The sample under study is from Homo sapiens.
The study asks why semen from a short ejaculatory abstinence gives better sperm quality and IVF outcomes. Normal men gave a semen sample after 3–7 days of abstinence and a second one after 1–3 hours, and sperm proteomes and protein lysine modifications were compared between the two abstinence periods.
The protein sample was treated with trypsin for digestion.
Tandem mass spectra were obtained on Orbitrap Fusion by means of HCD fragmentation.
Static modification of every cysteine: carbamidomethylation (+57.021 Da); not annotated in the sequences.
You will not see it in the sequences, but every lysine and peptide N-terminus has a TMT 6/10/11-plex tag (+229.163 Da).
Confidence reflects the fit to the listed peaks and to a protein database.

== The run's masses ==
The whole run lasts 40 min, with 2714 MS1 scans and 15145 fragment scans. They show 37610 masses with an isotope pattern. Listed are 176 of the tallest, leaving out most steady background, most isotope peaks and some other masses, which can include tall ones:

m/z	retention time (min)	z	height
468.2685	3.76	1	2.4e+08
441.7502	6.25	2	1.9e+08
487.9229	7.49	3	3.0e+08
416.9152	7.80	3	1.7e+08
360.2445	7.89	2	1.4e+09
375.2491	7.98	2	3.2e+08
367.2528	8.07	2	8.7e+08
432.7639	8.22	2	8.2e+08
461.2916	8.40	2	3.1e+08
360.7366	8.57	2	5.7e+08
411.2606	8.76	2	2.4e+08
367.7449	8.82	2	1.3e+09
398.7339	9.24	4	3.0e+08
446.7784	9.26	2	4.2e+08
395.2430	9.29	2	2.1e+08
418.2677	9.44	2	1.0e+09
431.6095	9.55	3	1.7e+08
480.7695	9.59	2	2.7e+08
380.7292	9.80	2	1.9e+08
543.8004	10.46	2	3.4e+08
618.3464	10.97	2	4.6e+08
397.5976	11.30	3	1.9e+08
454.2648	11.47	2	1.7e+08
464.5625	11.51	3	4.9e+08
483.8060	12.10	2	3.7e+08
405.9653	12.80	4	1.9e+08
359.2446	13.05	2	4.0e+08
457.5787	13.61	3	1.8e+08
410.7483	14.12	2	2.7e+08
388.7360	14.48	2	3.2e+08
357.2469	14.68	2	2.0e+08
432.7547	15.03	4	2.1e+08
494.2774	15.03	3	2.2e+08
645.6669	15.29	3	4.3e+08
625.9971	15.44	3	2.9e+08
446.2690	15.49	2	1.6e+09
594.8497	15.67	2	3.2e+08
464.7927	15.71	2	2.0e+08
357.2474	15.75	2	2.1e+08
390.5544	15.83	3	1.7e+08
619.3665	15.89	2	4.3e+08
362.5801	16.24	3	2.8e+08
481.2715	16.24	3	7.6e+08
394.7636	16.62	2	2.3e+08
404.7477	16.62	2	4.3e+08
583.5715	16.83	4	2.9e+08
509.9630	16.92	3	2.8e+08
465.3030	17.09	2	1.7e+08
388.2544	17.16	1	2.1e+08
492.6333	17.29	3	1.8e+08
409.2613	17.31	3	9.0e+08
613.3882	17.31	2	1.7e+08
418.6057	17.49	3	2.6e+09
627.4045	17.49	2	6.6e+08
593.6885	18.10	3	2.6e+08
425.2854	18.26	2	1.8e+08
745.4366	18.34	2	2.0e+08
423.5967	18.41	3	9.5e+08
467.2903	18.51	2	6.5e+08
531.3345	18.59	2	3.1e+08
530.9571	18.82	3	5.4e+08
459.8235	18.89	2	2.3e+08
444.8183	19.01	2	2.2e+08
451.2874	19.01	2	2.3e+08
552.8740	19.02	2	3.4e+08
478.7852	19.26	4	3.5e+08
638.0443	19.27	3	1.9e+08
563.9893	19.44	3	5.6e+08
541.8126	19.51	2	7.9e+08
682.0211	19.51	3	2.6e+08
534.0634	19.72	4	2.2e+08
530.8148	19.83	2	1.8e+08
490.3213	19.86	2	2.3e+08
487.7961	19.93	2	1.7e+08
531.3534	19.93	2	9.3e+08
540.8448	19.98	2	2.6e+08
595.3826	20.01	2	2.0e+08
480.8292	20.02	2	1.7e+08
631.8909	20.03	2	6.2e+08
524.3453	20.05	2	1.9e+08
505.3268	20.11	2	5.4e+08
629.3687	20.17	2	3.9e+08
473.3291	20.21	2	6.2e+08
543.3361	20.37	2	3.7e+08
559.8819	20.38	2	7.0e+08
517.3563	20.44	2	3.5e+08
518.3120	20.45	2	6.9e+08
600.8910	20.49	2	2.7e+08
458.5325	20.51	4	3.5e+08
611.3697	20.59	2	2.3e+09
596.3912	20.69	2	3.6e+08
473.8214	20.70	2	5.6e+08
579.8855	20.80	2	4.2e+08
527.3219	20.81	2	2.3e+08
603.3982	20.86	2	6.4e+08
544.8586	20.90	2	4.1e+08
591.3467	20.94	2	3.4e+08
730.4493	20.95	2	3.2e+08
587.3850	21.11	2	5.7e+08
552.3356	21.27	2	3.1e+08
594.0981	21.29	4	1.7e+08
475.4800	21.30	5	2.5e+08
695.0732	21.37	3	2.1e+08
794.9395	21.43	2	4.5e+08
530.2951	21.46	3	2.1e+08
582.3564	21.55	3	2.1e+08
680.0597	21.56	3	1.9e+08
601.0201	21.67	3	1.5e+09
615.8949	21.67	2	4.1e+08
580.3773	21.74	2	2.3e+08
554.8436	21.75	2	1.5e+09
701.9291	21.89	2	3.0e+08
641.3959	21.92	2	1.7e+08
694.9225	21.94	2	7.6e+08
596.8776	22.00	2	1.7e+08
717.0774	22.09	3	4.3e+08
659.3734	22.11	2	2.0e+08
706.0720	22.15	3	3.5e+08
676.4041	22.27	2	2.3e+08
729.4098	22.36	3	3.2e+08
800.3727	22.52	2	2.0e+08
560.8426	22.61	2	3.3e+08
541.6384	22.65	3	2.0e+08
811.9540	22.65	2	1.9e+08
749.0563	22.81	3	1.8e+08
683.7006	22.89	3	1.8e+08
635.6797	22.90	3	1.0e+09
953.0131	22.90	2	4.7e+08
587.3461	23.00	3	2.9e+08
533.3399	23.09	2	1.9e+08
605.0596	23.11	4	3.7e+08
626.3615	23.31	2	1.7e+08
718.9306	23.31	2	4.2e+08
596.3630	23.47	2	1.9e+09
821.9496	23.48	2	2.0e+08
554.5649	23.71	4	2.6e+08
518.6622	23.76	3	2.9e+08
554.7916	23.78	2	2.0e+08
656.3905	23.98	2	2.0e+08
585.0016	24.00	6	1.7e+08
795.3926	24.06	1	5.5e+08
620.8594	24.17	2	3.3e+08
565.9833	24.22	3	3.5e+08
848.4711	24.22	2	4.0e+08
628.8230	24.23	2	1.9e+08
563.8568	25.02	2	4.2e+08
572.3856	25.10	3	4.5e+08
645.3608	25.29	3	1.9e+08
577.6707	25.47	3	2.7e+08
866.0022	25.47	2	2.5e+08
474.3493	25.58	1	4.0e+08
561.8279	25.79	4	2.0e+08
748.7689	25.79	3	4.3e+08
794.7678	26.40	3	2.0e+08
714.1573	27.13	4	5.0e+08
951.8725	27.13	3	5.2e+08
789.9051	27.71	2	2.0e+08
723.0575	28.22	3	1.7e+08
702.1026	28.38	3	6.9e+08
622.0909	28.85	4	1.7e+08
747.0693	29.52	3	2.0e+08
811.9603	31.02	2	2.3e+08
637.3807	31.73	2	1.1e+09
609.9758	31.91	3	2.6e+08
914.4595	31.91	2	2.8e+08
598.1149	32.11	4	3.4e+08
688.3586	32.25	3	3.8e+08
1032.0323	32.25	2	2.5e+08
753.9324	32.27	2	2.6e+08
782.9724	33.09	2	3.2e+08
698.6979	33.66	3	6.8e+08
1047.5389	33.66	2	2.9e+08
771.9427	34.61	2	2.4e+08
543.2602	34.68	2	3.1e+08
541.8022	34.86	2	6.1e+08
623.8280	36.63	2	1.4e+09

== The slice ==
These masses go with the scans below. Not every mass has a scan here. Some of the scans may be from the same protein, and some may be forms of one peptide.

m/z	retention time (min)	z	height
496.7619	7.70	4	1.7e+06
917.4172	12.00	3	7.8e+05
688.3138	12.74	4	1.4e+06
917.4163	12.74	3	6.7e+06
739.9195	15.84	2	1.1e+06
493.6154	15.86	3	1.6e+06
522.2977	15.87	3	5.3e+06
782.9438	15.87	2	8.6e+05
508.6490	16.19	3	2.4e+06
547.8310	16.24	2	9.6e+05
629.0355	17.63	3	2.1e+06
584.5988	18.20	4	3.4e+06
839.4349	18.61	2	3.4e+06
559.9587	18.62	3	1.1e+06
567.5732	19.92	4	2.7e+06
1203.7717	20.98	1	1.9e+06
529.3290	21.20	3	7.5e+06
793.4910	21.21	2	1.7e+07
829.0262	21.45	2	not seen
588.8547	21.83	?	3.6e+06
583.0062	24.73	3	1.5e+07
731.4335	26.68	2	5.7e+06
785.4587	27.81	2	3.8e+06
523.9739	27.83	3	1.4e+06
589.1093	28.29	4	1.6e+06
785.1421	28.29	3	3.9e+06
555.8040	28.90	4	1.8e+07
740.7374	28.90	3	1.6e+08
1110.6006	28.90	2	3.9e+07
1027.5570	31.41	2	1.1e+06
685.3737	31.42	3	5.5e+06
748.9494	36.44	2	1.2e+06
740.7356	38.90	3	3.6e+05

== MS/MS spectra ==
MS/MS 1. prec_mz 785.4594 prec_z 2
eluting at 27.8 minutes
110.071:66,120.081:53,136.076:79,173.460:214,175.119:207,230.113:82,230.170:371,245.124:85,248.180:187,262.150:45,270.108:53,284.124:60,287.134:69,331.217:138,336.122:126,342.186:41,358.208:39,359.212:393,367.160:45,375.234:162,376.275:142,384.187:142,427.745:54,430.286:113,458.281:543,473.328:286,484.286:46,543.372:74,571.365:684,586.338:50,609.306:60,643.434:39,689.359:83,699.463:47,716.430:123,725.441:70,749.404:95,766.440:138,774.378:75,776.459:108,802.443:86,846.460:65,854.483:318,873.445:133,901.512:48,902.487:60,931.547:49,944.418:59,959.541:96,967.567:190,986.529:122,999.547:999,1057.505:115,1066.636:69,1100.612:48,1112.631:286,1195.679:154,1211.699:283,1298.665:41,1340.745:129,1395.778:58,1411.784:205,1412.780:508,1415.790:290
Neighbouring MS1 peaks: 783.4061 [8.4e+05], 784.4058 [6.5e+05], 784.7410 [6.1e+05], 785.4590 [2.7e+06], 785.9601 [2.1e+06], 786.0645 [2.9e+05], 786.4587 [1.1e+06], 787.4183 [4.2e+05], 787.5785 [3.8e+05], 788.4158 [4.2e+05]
Fragment annotation: 175.119 = y1, 230.170 = cleaved tag, 245.124 = y2-NH3, 262.150 = y2, 284.124 = PGE internal, 331.217 = a1, 358.208 = y3-NH3, 359.212 = b1, 375.234 = y3, 430.286 = a2, 458.281 = b2, 543.372 = a3, 571.365 = b3, 716.430 = y6, 725.441 = b5, 854.483 = b6, 902.487 = y8, 967.567 = b7, 999.547 = y9, 1066.636 = b8, 1112.631 = y10, 1195.679 = b9, 1211.699 = y11
Candidates, best first:
1. EVLPGEIVEISR - confident, 99%
Protein: Amidophosphoribosyltransferase (PPAT, Q06203)

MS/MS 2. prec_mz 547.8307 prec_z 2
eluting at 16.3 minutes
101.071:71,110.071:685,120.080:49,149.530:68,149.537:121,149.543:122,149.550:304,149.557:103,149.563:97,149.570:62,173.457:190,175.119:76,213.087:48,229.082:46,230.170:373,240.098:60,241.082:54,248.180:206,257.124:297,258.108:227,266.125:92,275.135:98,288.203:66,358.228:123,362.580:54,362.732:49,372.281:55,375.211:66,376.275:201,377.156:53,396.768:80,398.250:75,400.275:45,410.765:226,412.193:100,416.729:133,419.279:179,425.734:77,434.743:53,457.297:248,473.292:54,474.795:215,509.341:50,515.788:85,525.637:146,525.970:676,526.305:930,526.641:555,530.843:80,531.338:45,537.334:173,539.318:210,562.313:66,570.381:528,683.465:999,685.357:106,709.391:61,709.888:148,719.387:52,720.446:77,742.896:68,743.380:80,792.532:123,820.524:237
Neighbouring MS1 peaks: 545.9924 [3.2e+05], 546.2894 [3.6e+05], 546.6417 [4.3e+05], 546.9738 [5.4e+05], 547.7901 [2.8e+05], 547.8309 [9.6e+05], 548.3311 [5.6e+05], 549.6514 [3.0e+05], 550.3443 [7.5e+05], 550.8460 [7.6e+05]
Fragment annotation: 101.071 = imm(Q), 110.071 = imm(H), 230.170 = cleaved tag, 257.124 = y2-H2O, 258.108 = y2-NH3, 275.135 = y2, 358.228 = b1, 410.765 = b5(2+), 412.193 = y3, 457.297 = b2, 474.795 = b6(2+), 539.318 = precursor-NH3(2+), 570.381 = b3, 683.465 = b4, 792.532 = a5, 820.524 = b5
Candidates, best first:
1. QVLLHQQ - probable, 95%
Protein: Lactotransferrin (LTF, P02788)

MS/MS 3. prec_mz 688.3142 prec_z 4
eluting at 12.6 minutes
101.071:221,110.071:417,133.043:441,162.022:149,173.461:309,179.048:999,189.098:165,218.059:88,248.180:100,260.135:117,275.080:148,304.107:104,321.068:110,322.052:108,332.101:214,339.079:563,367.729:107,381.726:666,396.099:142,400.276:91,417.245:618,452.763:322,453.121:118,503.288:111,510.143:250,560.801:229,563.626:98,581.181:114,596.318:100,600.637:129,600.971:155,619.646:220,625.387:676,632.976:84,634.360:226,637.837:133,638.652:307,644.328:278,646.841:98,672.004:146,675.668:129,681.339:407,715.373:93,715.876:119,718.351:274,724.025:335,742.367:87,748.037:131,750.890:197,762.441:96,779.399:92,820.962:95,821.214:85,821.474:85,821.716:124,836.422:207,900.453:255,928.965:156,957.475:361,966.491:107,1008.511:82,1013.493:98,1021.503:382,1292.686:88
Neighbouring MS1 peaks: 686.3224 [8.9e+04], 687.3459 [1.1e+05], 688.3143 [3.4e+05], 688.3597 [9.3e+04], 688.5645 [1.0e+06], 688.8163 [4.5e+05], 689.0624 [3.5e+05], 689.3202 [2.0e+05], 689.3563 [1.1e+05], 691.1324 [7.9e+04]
Fragment annotation: 101.071 = imm(Q), 110.071 = imm(H), 133.043 = imm(C(cam)), 179.048 = y1, 218.059 = GC internal, 275.080 = GGC internal, 321.068 = y2-H2O, 332.101 = GGGC internal, 339.079 = y2, 381.726 = b5(2+), 396.099 = y3, 400.276 = b2, 417.245 = b6(2+), 452.763 = b7(2+), 453.121 = y4, 503.288 = b8(2+), 510.143 = y5, 560.801 = b9(2+), 581.181 = y6, 596.318 = b10(2+), 600.637 = b16(3+), 600.971 = b16(3+) iso1, 619.646 = b17(3+), 625.387 = b4, 637.837 = b11-H2O(2+), 638.652 = b18(3+), 646.841 = b11(2+), 681.339 = b19(3+), 715.373 = b12(2+), 715.876 = b12(2+) iso1, 724.025 = b20(3+), 750.890 = b13(2+), 762.441 = b5, 779.399 = b14(2+), 836.422 = b15(2+), 900.453 = b16(2+), 928.965 = b17(2+), 957.475 = b18(2+), 1021.503 = b19(2+), 1292.686 = b11
Candidates, best first:
1. IGPQHAATN[Deamidated]ATHAGNQGGQQAGGGCC - confident, 98%
Protein: Ras-related protein Rab-2A (RAB2A, P61019)

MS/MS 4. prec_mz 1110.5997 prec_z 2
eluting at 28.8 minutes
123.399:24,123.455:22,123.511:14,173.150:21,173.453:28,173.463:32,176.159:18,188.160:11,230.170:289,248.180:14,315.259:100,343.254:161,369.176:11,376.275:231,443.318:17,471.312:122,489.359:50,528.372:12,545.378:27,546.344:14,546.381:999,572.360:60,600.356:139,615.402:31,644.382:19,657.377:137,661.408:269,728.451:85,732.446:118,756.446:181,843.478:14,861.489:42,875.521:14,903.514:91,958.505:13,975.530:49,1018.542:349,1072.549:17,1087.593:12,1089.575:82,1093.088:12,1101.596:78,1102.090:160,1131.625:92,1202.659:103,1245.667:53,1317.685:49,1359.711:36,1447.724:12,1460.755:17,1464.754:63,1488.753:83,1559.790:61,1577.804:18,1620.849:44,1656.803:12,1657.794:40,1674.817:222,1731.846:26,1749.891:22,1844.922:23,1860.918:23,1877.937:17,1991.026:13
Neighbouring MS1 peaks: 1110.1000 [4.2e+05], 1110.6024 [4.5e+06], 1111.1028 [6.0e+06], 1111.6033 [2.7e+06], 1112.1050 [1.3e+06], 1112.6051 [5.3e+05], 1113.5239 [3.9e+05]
Fragment annotation: 230.170 = cleaved tag, 315.259 = a1, 343.254 = b1, 376.275 = y1, 443.318 = a2, 471.312 = b2, 489.359 = y2, 528.372 = y3-H2O, 546.381 = y3, 572.360 = a3, 600.356 = b3, 644.382 = y4-NH3, 657.377 = b4, 661.408 = y4, 728.451 = a5, 732.446 = y5, 756.446 = b5, 843.478 = y6-H2O, 861.489 = y6, 875.521 = a6, 903.514 = b6, 958.505 = y7-NH3, 975.530 = y7, 1018.542 = b7, 1072.549 = y8-NH3, 1089.575 = y8, 1101.596 = precursor-H2O(2+), 1102.090 = precursor-NH3(2+), 1131.625 = b8, 1202.659 = y9, 1245.667 = b9, 1317.685 = y10, 1359.711 = b10, 1447.724 = y11-NH3, 1460.755 = a11, 1464.754 = y11, 1488.753 = b11, 1559.790 = b12, 1620.849 = y13, 1656.803 = b13-H2O, 1657.794 = b13-NH3, 1674.817 = b13, 1731.846 = b14, 1749.891 = y14, 1844.922 = b15, 1860.918 = y15-NH3, 1877.937 = y15
Candidates, best first:
1. IQEGVFDINNEAN[Deamidated]GIK - confident, 99%
Protein: Ras-related protein Rab-2A (RAB2A, P61019)

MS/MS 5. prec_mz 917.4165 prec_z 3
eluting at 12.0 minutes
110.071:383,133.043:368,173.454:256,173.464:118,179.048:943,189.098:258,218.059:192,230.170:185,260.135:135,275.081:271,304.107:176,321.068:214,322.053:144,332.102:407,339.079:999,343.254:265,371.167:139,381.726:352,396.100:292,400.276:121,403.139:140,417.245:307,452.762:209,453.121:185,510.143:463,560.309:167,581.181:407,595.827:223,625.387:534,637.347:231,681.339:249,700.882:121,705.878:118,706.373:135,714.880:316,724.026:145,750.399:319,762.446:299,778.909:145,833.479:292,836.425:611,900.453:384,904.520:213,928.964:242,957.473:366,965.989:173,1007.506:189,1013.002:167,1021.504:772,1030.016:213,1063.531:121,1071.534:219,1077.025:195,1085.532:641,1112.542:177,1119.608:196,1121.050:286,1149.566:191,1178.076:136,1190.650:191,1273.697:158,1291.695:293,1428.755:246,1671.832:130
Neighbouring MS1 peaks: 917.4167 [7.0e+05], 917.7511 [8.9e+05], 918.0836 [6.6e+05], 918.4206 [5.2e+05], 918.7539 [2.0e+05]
The same neutral mass as scan 3, at another charge. A modification may sit on another residue here, which would move the fragments between the two sites. Recurring here: scan 3's b18(2+), b19(2+), y1, y2, y3, y4, y5 and y6.
Fragment annotation: 110.071 = imm(H), 133.043 = imm(C(cam)), 179.048 = y1, 218.059 = GC internal, 230.170 = cleaved tag, 275.081 = GGC internal, 321.068 = y2-H2O, 332.102 = GGGC internal, 339.079 = y2, 343.254 = b1, 371.167 = QGGQ internal, 381.726 = b5(2+), 396.100 = y3, 400.276 = b2, 417.245 = b6(2+), 452.762 = b7(2+), 453.121 = y4, 510.143 = y5, 560.309 = b9(2+), 581.181 = y6, 595.827 = b10(2+), 625.387 = b4, 637.347 = b11-H2O(2+), 705.878 = b12-H2O(2+), 706.373 = b12-NH3(2+), 714.880 = b12(2+), 750.399 = b13(2+), 762.446 = b5, 778.909 = b14(2+), 833.479 = b6, 836.425 = b15(2+), 900.453 = b16(2+), 904.520 = b7, 928.964 = b17(2+), 957.473 = b18(2+), 1021.504 = b19(2+), 1077.025 = b20-NH3(2+), 1085.532 = b20(2+), 1112.542 = b21-NH3(2+), 1119.608 = b9, 1121.050 = b21(2+), 1149.566 = b22(2+), 1178.076 = b23(2+), 1190.650 = b10, 1291.695 = b11, 1428.755 = b12, 1671.832 = b15
Candidates, best first:
1. IGPQHAATNATHAGN[Deamidated]QGGQQAGGGCC - confident, 98%
Protein: Ras-related protein Rab-2A (RAB2A, P61019)

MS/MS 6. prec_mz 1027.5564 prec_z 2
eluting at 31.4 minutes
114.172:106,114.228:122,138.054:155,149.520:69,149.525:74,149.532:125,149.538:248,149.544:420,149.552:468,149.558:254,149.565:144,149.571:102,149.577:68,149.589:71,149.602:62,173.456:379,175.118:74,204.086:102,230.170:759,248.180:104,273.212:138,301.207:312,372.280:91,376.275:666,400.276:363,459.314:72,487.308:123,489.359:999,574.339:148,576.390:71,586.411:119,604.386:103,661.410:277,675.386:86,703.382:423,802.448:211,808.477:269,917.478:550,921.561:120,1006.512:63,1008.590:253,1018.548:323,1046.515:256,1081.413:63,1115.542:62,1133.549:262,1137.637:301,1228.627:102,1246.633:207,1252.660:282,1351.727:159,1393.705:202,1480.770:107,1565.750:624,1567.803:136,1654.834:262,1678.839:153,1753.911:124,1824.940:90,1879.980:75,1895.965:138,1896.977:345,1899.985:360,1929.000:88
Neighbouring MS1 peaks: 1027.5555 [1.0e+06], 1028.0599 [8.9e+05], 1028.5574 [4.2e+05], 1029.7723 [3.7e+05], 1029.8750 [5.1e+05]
Fragment annotation: 230.170 = cleaved tag, 273.212 = a1, 301.207 = b1, 372.280 = a2, 376.275 = y1, 400.276 = b2, 459.314 = a3, 487.308 = b3, 489.359 = y2, 574.339 = b4, 604.386 = y3, 661.410 = y4, 675.386 = a5, 703.382 = b5, 802.448 = b6, 808.477 = y5, 917.478 = b7, 921.561 = y6, 1008.590 = y7, 1018.548 = precursor-H2O(2+), 1046.515 = b8, 1115.542 = b9-H2O, 1133.549 = b9, 1137.637 = y8, 1228.627 = b10-H2O, 1246.633 = b10, 1252.660 = y9, 1351.727 = y10, 1393.705 = b11, 1480.770 = y11, 1565.750 = b13, 1567.803 = y12, 1654.834 = y13, 1678.839 = b14, 1753.911 = y14
Candidates, best first:
1. AVSSEVDESLFGDIK - confident, 99%
Protein: Cilia- and flagella-associated protein 45 (CFAP45, Q9UL16)

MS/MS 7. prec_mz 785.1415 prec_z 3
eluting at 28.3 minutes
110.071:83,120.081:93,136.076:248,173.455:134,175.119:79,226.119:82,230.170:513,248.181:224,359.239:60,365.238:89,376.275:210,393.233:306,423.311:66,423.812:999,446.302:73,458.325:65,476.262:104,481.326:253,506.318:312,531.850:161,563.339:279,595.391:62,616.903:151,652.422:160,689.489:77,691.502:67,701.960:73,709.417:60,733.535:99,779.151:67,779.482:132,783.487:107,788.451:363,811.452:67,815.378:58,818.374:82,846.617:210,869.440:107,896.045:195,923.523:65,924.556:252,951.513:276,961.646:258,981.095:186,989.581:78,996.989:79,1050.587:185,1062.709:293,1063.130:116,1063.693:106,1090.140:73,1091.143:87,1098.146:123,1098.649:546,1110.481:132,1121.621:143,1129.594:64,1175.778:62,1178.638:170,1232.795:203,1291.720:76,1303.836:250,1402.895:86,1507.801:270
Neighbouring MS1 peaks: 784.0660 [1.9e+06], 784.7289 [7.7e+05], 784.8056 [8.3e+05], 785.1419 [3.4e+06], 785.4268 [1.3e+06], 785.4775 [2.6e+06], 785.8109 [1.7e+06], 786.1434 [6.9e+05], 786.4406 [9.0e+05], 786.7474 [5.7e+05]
Fragment annotation: 136.076 = imm(Y), 226.119 = PQ internal, 230.170 = cleaved tag, 365.238 = a1, 376.275 = y1, 393.233 = b1, 423.812 = y3(2+), 481.326 = y4(2+), 506.318 = b2, 531.850 = y5(2+), 563.339 = b3, 616.903 = y7(2+), 652.422 = y8(2+), 701.960 = y9(2+), 733.535 = y2, 783.487 = y10(2+), 788.451 = b5, 846.617 = y3, 896.045 = y12(2+), 923.523 = a6, 924.556 = y13(2+), 951.513 = b6, 961.646 = y4, 981.095 = y14(2+), 989.581 = b14(2+), 1050.587 = b7, 1121.621 = b8, 1175.778 = y6, 1178.638 = b9, 1232.795 = y7, 1291.720 = b10, 1303.836 = y8, 1402.895 = y9, 1507.801 = b12
Candidates, best first:
1. YLGPQYVAGITN[Deamidated]LKK - confident, 99%
Protein: Lactotransferrin (LTF, P02788)

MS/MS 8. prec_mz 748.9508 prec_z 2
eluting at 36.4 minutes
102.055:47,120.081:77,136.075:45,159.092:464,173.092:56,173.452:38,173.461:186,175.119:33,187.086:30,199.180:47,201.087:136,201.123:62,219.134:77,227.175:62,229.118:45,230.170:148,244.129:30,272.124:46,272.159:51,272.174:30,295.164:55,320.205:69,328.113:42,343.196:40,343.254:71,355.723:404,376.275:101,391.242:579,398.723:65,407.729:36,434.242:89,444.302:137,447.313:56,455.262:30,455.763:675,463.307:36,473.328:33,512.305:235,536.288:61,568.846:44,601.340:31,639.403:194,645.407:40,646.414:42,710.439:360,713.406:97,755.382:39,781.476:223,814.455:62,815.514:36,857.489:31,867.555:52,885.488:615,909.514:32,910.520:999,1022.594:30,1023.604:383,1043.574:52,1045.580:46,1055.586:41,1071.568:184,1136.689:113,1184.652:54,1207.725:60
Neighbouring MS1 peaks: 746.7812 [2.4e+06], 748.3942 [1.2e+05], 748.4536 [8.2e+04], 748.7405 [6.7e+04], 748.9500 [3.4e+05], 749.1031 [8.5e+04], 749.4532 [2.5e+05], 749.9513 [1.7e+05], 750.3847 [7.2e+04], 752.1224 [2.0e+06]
Fragment annotation: 102.055 = imm(E), 201.123 = y2-H2O, 219.134 = y2, 230.170 = cleaved tag, 244.129 = AAT internal, 272.124 = AAE internal, 272.159 = y3-H2O, 343.196 = y4-H2O, 343.254 = b1, 639.403 = b5, 710.439 = b6, 781.476 = b7, 910.520 = b8, 1023.604 = b9, 1136.689 = b10, 1207.725 = b11
Candidates, best first:
1. LAGPAAAELLAATV - confident, 99%
Protein: Protein MENT (MENT, Q9BUN1)

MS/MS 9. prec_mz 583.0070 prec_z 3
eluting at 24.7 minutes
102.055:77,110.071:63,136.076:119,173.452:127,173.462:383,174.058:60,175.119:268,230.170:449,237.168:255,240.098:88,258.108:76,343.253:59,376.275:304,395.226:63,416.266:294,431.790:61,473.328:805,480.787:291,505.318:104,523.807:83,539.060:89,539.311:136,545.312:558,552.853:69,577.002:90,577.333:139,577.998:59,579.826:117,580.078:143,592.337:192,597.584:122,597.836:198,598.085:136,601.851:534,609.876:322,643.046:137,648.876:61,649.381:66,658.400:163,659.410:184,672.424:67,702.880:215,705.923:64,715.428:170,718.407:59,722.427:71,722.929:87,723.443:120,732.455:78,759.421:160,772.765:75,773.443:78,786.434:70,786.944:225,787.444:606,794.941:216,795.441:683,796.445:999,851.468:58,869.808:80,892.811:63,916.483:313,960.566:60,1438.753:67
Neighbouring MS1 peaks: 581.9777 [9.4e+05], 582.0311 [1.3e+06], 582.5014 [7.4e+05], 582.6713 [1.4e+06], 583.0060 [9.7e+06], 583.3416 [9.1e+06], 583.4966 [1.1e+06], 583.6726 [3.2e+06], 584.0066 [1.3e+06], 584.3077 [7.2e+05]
Fragment annotation: 102.055 = imm(E), 175.119 = y1, 230.170 = cleaved tag, 343.253 = b1, 416.266 = y5(2+), 480.787 = y6(2+), 545.312 = b3, 577.002 = precursor-H2O(3+), 577.333 = precursor-NH3(3+), 601.851 = y8(2+), 658.400 = b4, 702.880 = y10(2+), 715.428 = y4-NH3, 722.427 = b9(2+), 722.929 = b9(2+) iso1, 732.455 = y4, 786.944 = b10(2+), 787.444 = b5, 916.483 = b6, 960.566 = y6
Candidates, best first:
1. LSDLEEVAKER - confident, 99%
Protein: Cilia- and flagella-associated protein 45 (CFAP45, Q9UL16)

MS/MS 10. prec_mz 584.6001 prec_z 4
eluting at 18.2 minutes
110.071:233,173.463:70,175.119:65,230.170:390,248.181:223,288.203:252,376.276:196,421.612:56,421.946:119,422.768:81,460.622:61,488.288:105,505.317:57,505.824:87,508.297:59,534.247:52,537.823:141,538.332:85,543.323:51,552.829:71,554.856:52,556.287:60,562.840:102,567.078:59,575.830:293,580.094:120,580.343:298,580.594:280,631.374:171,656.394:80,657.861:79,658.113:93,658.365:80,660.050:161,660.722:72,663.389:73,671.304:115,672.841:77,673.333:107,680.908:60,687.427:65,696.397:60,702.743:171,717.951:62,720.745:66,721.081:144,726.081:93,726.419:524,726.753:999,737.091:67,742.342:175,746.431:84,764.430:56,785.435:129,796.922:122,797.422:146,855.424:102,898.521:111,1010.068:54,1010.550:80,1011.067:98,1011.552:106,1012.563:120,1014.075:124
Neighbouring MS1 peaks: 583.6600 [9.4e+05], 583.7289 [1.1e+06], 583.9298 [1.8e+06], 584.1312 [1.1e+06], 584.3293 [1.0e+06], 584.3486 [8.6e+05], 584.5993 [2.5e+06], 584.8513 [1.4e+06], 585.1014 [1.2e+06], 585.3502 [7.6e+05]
Fragment annotation: 230.170 = cleaved tag, 376.276 = y1, 422.768 = b3(2+), 488.288 = b4(2+), 537.823 = b5(2+), 538.332 = y5(2+), 580.094 = precursor-H2O(4+), 580.343 = precursor-NH3(4+), 580.594 = precursor-NH3(4+) iso1, 631.374 = y6(2+), 660.050 = y10(3+), 680.908 = y7(2+), 746.431 = y8(2+)
Candidates, best first:
1. QKEMVWNNNKK - confident, 99%
Protein: Cilia- and flagella-associated protein 45 (CFAP45, Q9UL16)

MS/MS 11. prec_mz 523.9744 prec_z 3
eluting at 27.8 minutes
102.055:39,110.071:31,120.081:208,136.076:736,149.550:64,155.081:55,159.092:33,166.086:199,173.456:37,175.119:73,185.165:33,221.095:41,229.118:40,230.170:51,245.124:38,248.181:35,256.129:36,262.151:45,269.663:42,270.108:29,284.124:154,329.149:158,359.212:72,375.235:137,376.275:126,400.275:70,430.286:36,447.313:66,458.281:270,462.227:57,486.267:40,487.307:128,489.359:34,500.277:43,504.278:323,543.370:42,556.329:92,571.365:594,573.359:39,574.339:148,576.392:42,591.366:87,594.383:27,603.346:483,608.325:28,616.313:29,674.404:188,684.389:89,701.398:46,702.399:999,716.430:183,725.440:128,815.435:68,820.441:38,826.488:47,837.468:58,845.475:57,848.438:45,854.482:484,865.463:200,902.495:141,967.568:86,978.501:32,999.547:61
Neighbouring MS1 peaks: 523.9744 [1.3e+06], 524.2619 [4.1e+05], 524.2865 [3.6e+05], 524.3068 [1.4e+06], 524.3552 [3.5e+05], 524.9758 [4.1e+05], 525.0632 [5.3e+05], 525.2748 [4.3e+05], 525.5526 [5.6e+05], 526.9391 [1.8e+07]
The same neutral mass as scan 1, at another charge and at about the same time. Recurring here: that scan's b6, b7, y1, y2, y3, y6, y8 and y9.
Fragment annotation: 102.055 = imm(E), 155.081 = PG internal, 175.119 = y1, 229.118 = VE internal, 230.170 = cleaved tag, 245.124 = y2-NH3, 262.151 = y2, 284.124 = PGE internal, 359.212 = b1, 375.235 = y3, 430.286 = a2, 458.281 = b2, 486.267 = y4-H2O, 500.277 = y9(2+), 504.278 = y4, 543.370 = a3, 571.365 = b3, 603.346 = y5, 716.430 = y6, 725.440 = b5, 826.488 = a6, 845.475 = y7, 854.482 = b6, 902.495 = y8, 967.568 = b7, 999.547 = y9
Candidates, best first:
1. EVLPGEIVEISR - confident, 99%
Protein: Amidophosphoribosyltransferase (PPAT, Q06203)

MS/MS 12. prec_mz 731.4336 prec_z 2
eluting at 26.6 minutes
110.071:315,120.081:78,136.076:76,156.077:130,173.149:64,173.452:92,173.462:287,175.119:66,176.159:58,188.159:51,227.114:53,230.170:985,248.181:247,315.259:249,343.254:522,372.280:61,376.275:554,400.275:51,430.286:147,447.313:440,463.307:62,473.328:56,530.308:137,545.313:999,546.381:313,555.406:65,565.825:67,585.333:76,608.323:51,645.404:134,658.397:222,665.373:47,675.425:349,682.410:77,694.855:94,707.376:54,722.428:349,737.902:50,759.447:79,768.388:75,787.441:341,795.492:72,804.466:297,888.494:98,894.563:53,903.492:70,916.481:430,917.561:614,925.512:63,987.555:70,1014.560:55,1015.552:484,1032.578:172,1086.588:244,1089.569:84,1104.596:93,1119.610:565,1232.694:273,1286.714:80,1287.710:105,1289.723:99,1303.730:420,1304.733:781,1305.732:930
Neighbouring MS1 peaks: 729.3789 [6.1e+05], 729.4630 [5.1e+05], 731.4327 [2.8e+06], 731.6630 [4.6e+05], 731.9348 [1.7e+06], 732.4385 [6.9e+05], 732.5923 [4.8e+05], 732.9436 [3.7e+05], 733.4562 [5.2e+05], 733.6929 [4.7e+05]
Compared with scan 9, this peptide measures about 285.15 Da lighter. The peaks in common include scan 9's b1, b3, b4, b5 and b6. Moved by the same mass: scan 9's y4 to 447.313 (y2 here), y6 to 675.425 (y4 here).
Fragment annotation: 230.170 = cleaved tag, 315.259 = a1, 343.254 = b1, 376.275 = y1, 430.286 = b2, 447.313 = y2, 545.313 = b3, 546.381 = y3, 658.397 = b4, 675.425 = y4, 722.428 = precursor-H2O(2+), 759.447 = a5, 787.441 = b5, 804.466 = y5, 916.481 = b6, 987.555 = a7, 1014.560 = y7-H2O, 1015.552 = b7, 1032.578 = y7, 1086.588 = b8, 1119.610 = y8
Candidates, best first:
1. LSDLEEVAK - confident, 99%
Protein: Cilia- and flagella-associated protein 45 (CFAP45, Q9UL16)

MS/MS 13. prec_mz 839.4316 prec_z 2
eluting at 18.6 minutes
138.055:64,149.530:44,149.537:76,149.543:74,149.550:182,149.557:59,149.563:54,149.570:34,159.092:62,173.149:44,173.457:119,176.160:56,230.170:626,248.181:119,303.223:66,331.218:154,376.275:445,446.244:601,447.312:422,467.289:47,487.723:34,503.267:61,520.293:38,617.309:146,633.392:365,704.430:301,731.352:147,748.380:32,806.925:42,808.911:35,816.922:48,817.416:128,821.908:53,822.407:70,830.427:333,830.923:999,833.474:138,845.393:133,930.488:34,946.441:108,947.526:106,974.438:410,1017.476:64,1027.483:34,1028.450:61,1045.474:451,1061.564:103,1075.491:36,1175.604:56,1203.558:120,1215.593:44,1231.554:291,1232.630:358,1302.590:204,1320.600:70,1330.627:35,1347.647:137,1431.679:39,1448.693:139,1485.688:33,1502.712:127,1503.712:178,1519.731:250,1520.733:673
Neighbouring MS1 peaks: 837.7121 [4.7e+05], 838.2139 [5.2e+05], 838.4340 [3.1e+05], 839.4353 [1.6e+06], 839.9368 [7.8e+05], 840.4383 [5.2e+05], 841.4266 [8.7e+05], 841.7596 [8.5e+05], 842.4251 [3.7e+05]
Fragment annotation: 159.092 = imm(W), 230.170 = cleaved tag, 303.223 = a1, 331.218 = b1, 376.275 = y1, 446.244 = b2, 447.312 = y2, 503.267 = b3, 617.309 = b4, 633.392 = y3, 704.430 = y4, 731.352 = b5, 830.427 = precursor-H2O(2+), 830.923 = precursor-NH3(2+), 833.474 = y5, 845.393 = b6, 930.488 = y6-NH3, 946.441 = a7, 974.438 = b7, 1017.476 = a8, 1028.450 = b8-NH3, 1045.474 = b8, 1061.564 = y7, 1175.604 = y8, 1203.558 = a9, 1215.593 = y9-NH3, 1231.554 = b9, 1232.630 = y9, 1302.590 = b10, 1330.627 = y10-NH3, 1347.647 = y10
Candidates, best first:
1. TDGNNNEAWAK - confident, 99%
Protein: Lactotransferrin (LTF, P02788)

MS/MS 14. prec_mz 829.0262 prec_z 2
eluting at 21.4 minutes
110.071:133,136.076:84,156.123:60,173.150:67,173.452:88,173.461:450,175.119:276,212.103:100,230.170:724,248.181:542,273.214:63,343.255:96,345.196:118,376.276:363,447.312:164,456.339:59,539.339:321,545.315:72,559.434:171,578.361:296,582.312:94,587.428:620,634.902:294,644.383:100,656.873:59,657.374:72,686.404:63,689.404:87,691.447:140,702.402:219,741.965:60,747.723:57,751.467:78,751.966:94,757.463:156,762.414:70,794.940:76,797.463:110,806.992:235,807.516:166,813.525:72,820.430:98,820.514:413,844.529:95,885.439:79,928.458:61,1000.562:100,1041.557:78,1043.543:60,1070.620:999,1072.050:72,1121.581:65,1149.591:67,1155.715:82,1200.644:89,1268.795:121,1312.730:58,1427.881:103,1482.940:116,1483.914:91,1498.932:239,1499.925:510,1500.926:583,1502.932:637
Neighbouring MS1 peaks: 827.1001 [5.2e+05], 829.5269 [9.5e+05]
Fragment annotation: 175.119 = y1, 230.170 = cleaved tag, 559.434 = a1, 578.361 = b6(2+), 587.428 = b1, 634.902 = b7(2+), 691.447 = b8(2+), 741.965 = b9(2+), 813.525 = b3, 820.514 = precursor-NH3(2+), 844.529 = y7, 1070.620 = y9, 1155.715 = b6, 1268.795 = b7, 1482.940 = b9
Candidates, best first:
1. KPETIQLITR - confident, 98%
Protein: Cilia- and flagella-associated protein 45 (CFAP45, Q9UL16)

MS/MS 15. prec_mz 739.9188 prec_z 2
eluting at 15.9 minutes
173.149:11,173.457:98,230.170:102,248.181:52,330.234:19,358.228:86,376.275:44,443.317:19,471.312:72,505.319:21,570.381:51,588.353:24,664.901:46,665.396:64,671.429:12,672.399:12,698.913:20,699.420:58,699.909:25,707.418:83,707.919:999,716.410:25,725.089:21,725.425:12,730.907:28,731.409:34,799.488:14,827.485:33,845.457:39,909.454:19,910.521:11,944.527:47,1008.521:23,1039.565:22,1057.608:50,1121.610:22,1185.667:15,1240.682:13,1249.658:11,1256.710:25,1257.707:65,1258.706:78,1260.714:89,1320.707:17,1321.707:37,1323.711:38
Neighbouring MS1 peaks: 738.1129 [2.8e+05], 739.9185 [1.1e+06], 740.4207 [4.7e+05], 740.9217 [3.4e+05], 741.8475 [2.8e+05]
Fragment annotation: 230.170 = cleaved tag, 330.234 = a1, 358.228 = b1, 376.275 = y1, 443.317 = a2, 471.312 = b2, 505.319 = y2, 570.381 = b3, 588.353 = y3-CH4SO, 671.429 = a4, 699.420 = b4, 707.919 = precursor-CH4SO(2+), 716.410 = y4-CH4SO, 730.907 = precursor-H2O(2+), 731.409 = precursor-NH3(2+), 799.488 = a5, 827.485 = b5, 845.457 = y5-CH4SO, 909.454 = y5, 910.521 = b6-CH4SO, 944.527 = y6-CH4SO, 1008.521 = y6, 1039.565 = b7-CH4SO, 1057.608 = y7-CH4SO, 1121.610 = y7
Candidates, best first:
1. QIVEQM[Oxidation]EK - confident, 99%
Protein: Cilia- and flagella-associated protein 45 (CFAP45, Q9UL16)

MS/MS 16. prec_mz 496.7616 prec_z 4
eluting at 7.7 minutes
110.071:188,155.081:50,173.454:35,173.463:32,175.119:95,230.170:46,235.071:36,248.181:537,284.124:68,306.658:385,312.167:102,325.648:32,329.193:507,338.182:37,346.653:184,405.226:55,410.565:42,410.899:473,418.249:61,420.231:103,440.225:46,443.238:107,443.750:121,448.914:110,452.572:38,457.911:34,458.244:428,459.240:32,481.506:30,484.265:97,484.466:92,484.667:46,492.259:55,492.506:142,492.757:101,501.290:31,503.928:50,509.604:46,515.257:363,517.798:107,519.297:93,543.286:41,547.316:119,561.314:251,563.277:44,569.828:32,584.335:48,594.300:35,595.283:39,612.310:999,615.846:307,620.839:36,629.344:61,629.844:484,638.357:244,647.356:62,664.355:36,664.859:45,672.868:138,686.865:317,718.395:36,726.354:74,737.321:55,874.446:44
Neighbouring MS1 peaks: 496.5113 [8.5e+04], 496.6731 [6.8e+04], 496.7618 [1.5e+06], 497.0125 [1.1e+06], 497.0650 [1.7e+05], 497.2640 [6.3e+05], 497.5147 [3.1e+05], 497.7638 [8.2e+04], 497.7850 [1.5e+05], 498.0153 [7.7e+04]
Fragment annotation: no assignments
Candidates, best first: not identified

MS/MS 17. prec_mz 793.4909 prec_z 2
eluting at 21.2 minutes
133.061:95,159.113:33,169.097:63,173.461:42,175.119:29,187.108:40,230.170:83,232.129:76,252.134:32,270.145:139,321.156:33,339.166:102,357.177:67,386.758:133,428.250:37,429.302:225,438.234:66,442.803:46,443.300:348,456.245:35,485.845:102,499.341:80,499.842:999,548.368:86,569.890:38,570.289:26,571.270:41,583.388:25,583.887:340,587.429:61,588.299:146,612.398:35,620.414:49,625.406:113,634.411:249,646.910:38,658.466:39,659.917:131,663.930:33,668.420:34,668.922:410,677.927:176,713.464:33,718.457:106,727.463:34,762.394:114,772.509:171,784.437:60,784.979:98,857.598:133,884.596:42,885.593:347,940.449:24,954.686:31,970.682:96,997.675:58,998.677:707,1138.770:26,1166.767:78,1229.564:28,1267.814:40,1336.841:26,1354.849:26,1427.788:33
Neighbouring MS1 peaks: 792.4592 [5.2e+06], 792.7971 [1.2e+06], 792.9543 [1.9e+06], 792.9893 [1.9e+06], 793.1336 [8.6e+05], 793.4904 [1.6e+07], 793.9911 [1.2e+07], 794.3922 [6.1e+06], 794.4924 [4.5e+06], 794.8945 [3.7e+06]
Fragment annotation: 133.061 = y1, 159.113 = SV-CO internal, 169.097 = PA internal, 187.108 = SV internal, 230.170 = cleaved tag, 232.129 = y2, 252.134 = PAT-H2O internal, 270.145 = PAT internal, 357.177 = PATS internal, 456.245 = PATSV internal, 499.842 = b5(2+), 548.368 = b6(2+), 570.289 = y6-H2O, 571.270 = y6-NH3, 583.887 = b7(2+), 587.429 = b1, 588.299 = y6, 625.406 = b8-H2O(2+), 634.411 = b8(2+), 658.466 = b2, 668.922 = b9-H2O(2+), 677.927 = b9(2+), 718.457 = b10-H2O(2+), 727.463 = b10(2+), 772.509 = b3, 784.979 = precursor-NH3(2+), 857.598 = a4, 885.593 = b4, 970.682 = a5, 998.677 = b5, 1138.770 = a7, 1166.767 = b7, 1267.814 = b8, 1336.841 = b9-H2O, 1354.849 = b9
Candidates, best first:
1. KANILPATSVN - confident, 99%
Protein: Cilia- and flagella-associated protein 45 (CFAP45, Q9UL16)

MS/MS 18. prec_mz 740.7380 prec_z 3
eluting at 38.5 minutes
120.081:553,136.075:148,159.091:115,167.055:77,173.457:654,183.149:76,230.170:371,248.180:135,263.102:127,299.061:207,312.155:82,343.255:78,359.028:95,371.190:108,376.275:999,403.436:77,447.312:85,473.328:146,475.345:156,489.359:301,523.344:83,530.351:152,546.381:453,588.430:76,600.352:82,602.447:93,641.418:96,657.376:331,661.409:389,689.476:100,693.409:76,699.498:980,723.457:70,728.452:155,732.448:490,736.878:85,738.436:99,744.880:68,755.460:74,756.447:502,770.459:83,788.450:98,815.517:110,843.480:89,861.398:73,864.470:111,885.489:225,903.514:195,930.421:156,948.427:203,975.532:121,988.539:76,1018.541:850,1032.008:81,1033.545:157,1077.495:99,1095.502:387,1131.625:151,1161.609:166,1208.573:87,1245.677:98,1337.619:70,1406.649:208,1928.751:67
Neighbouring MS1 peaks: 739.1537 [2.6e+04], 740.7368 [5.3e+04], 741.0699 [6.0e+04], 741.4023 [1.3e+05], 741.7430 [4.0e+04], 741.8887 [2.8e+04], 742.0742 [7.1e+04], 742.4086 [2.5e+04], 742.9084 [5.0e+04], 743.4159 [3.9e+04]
Same neutral mass as scan 4, at another charge, but 10 min later. Shared peaks include that scan's b8, b9, y1, y2, y3, y4, y5 and y7.
Fragment annotation: 120.081 = imm(F), 230.170 = cleaved tag, 263.102 = FD internal, 343.255 = b1, 376.275 = y1, 489.359 = y2, 546.381 = y3, 600.352 = b3, 657.376 = b4, 661.409 = y4, 728.452 = a5, 732.448 = y5, 738.436 = b5-H2O, 756.447 = b5, 843.480 = y6-H2O, 903.514 = b6, 975.532 = y7, 1018.541 = b7, 1131.625 = b8, 1245.677 = b9
Candidates, best first:
1. IQEGVFDINNEAN[Deamidated]GIK - confident, 99%
Protein: Ras-related protein Rab-2A (RAB2A, P61019)

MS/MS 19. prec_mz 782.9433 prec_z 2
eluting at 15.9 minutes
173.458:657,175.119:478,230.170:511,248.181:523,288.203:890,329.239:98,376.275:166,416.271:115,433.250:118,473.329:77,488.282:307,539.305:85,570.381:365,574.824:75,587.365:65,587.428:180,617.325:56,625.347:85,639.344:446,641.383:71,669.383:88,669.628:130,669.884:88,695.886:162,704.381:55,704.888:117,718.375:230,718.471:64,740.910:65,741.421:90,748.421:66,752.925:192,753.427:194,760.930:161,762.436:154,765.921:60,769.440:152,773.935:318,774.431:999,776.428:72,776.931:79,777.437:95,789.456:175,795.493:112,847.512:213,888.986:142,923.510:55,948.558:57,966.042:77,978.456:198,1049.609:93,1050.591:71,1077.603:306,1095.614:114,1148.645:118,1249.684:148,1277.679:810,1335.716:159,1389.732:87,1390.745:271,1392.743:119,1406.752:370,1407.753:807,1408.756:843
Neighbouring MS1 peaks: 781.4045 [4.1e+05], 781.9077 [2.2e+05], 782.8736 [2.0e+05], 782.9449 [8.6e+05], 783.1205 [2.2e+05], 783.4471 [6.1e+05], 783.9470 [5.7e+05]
Fragment annotation: 175.119 = y1, 230.170 = cleaved tag, 288.203 = y2, 488.282 = y4, 539.305 = b5(2+), 574.824 = b6(2+), 587.428 = b1, 617.325 = y5, 639.344 = b7(2+), 695.886 = b8(2+), 718.375 = y6, 718.471 = b2, 773.935 = precursor-H2O(2+), 774.431 = precursor-NH3(2+), 847.512 = b3, 948.558 = b4, 978.456 = y8, 1049.609 = a5, 1077.603 = b5, 1148.645 = b6, 1249.684 = a7, 1277.679 = b7
Candidates, best first:
1. KMETEAELR - confident, 99%
Protein: Cilia- and flagella-associated protein 45 (CFAP45, Q9UL16)

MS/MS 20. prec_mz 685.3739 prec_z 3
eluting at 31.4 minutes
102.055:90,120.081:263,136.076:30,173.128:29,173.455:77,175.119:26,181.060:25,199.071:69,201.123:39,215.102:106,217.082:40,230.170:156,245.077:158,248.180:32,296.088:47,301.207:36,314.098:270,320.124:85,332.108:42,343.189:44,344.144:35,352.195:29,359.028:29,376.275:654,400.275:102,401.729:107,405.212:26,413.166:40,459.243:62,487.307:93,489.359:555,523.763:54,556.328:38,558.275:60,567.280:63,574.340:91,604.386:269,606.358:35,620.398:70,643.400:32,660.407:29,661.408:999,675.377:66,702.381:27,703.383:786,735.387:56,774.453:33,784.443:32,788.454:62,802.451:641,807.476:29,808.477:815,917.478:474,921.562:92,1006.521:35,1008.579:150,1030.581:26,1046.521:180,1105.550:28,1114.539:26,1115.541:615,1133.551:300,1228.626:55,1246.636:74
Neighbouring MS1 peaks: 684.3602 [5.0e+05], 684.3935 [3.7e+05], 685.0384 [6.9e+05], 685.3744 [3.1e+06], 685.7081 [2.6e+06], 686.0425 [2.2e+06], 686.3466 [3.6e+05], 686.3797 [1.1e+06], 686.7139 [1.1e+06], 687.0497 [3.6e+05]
Same neutral mass as scan 6, at another charge and at about the same time. Recurring here: scan 6's b9, b10, y1, y2, y3, y4, y5 and y6.
Fragment annotation: 102.055 = imm(E), 120.081 = imm(F), 173.128 = SL-CO internal, 199.071 = SE-H2O internal, 201.123 = SL internal, 215.102 = VD internal, 217.082 = SE internal, 230.170 = cleaved tag, 245.077 = DE internal, 301.207 = b1, 314.098 = DES-H2O internal, 320.124 = FGD internal, 332.108 = DES internal, 344.144 = EVD internal, 376.275 = y1, 400.275 = b2, 405.212 = SLFG internal, 487.307 = b3, 489.359 = y2, 556.328 = b4-H2O, 574.340 = b4, 604.386 = y3, 643.400 = y4-H2O, 661.408 = y4, 703.383 = b5, 774.453 = a6, 784.443 = b6-H2O, 802.451 = b6, 808.477 = y5, 917.478 = b7, 921.562 = y6, 1046.521 = b8, 1105.550 = a9, 1115.541 = b9-H2O, 1133.551 = b9, 1228.626 = b10-H2O, 1246.636 = b10
Candidates, best first:
1. AVSSEVDESLFGDIK - confident, 99%
Protein: Cilia- and flagella-associated protein 45 (CFAP45, Q9UL16)

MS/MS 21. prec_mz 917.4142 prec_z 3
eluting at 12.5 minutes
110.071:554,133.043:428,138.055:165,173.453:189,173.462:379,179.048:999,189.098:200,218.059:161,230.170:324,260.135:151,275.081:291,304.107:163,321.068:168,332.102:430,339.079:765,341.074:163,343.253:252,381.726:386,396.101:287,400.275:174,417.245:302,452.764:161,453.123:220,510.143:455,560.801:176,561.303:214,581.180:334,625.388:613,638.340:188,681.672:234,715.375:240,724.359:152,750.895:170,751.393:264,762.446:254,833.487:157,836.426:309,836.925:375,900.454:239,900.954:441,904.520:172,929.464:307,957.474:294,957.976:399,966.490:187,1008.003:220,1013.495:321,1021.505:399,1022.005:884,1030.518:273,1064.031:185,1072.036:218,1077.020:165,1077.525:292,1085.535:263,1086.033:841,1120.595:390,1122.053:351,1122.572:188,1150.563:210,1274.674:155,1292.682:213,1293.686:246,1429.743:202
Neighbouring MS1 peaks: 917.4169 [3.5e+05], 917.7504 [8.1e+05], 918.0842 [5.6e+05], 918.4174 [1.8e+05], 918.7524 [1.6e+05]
The same precursor as scan 5. A modification may sit on another residue here, which would move the fragments between the two sites. The peaks in common include scan 5's b19(2+), b20(2+), y1, y2, y3, y4, y5 and y6.
Fragment annotation: 110.071 = imm(H), 133.043 = imm(C(cam)), 179.048 = y1, 218.059 = GC internal, 230.170 = cleaved tag, 275.081 = GGC internal, 321.068 = y2-H2O, 332.102 = GGGC internal, 339.079 = y2, 343.253 = b1, 381.726 = b5(2+), 396.101 = y3, 400.275 = b2, 417.245 = b6(2+), 452.764 = b7(2+), 453.123 = y4, 510.143 = y5, 560.801 = b9(2+), 561.303 = b9(2+) iso1, 581.180 = y6, 625.388 = b4, 715.375 = b12(2+), 750.895 = b13(2+), 751.393 = b13(2+) iso1, 762.446 = b5, 833.487 = b6, 836.426 = b15(2+), 836.925 = b15(2+) iso1, 900.454 = b16(2+), 900.954 = b16(2+) iso1, 904.520 = b7, 957.474 = b18(2+), 957.976 = b18(2+) iso1, 1021.505 = b19(2+), 1022.005 = b19(2+) iso1, 1077.020 = b20-NH3(2+), 1077.525 = b20-NH3(2+) iso1, 1085.535 = b20(2+), 1120.595 = b9, 1274.674 = b11-H2O, 1292.682 = b11, 1293.686 = b11 iso1, 1429.743 = b12
Candidates, best first:
1. IGPQHAATN[Deamidated]ATHAGNQGGQQAGGGCC - confident, 98%
Protein: Ras-related protein Rab-2A (RAB2A, P61019)

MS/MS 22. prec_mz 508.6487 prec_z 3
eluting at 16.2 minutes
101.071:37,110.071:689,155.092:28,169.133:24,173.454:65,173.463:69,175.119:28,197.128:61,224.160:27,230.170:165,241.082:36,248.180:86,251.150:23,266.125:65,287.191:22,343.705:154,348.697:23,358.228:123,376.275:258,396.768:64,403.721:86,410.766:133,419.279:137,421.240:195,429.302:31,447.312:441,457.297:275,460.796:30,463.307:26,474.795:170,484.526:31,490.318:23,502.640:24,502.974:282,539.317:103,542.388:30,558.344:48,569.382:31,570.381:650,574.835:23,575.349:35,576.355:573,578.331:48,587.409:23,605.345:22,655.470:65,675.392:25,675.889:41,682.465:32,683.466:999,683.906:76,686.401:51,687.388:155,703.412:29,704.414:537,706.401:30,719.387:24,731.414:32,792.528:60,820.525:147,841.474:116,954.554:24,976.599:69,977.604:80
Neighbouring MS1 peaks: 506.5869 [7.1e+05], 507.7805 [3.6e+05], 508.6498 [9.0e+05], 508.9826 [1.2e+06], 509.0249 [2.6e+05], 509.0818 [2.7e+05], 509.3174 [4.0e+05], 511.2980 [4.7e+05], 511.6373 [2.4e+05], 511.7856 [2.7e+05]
Compared with scan 2, the neutral mass is about 429.28 Da heavier. Shared peaks include that scan's b1, b2, b3, b4, b5, b5(2+) and b6(2+). Moved by the same mass: that scan's y2 to 704.414 (y4 here), y3 to 841.474 (y5 here).
Fragment annotation: 101.071 = imm(Q), 110.071 = imm(H), 224.160 = y2(2+), 230.170 = cleaved tag, 251.150 = LH internal, 266.125 = HQ internal, 358.228 = b1, 376.275 = y1, 410.766 = b5(2+), 421.240 = y5(2+), 429.302 = a2, 447.312 = y2, 457.297 = b2, 474.795 = b6(2+), 502.640 = precursor-H2O(3+), 502.974 = precursor-NH3(3+), 539.317 = b7(2+), 542.388 = a3, 558.344 = y3-H2O, 570.381 = b3, 574.835 = b8(2+), 575.349 = y8-NH3(2+), 576.355 = y3, 655.470 = a4, 683.466 = b4, 686.401 = y4-H2O, 687.388 = y4-NH3, 704.414 = y4, 792.528 = a5, 820.525 = b5, 841.474 = y5, 954.554 = y6
Candidates, best first:
1. QVLLHQQ[Deamidated]AK - confident, 99%
Protein: Lactotransferrin (LTF, P02788)

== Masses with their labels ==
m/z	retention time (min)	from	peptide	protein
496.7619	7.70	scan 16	unassigned	-
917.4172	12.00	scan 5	IGPQHAATNATHAGN[Deamidated]QGGQQAGGGCC	RAB2A
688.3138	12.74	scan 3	IGPQHAATN[Deamidated]ATHAGNQGGQQAGGGCC	RAB2A
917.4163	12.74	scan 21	IGPQHAATN[Deamidated]ATHAGNQGGQQAGGGCC	RAB2A
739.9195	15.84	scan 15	QIVEQM[Oxidation]EK	CFAP45
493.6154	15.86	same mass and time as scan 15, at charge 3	QIVEQM[Oxidation]EK	CFAP45
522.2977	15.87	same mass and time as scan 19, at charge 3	KMETEAELR	CFAP45
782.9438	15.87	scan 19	KMETEAELR	CFAP45
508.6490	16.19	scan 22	QVLLHQQ[Deamidated]AK	LTF
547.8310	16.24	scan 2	QVLLHQQ	LTF
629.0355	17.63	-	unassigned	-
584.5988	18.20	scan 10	QKEMVWNNNKK	CFAP45
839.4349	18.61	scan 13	TDGNNNEAWAK	LTF
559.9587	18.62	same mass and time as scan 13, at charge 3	TDGNNNEAWAK	LTF
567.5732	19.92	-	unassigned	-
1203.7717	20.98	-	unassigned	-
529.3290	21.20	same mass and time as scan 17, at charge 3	KANILPATSVN	CFAP45
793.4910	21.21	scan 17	KANILPATSVN	CFAP45
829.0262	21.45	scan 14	KPETIQLITR	CFAP45
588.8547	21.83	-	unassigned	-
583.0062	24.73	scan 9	LSDLEEVAKER	CFAP45
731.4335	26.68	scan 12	LSDLEEVAK	CFAP45
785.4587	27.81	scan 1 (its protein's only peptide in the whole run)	EVLPGEIVEISR	PPAT (rests on one peptide)
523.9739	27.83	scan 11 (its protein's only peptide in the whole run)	EVLPGEIVEISR	PPAT (rests on one peptide)
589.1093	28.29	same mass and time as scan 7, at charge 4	YLGPQYVAGITN[Deamidated]LKK	LTF
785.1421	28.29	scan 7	YLGPQYVAGITN[Deamidated]LKK	LTF
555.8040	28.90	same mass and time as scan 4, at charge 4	IQEGVFDINNEAN[Deamidated]GIK	RAB2A
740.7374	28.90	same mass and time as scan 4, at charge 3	IQEGVFDINNEAN[Deamidated]GIK	RAB2A
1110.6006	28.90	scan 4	IQEGVFDINNEAN[Deamidated]GIK	RAB2A
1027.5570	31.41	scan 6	AVSSEVDESLFGDIK	CFAP45
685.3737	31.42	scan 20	AVSSEVDESLFGDIK	CFAP45
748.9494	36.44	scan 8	LAGPAAAELLAATV	MENT
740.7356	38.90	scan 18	IQEGVFDINNEAN[Deamidated]GIK	RAB2A

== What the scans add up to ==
- Scans 2, 7, 13 and 22: 4 peptides of Lactotransferrin (LTF, P02788). These scans cover residues 573-583, 630-638 and 681-695 of its 710 residues.
- Scans 3, 4, 5, 18 and 21: 2 peptides of Ras-related protein Rab-2A (RAB2A, P61019). These scans cover residues 171-212 of its 212 residues.
- Scans 6, 9, 10, 12, 14, 15, 17, 19 and 20: 8 peptides of Cilia- and flagella-associated protein 45 (CFAP45, Q9UL16). These scans cover residues 29-43, 75-84, 151-172, 260-267, 413-421 and 541-551 of its 551 residues.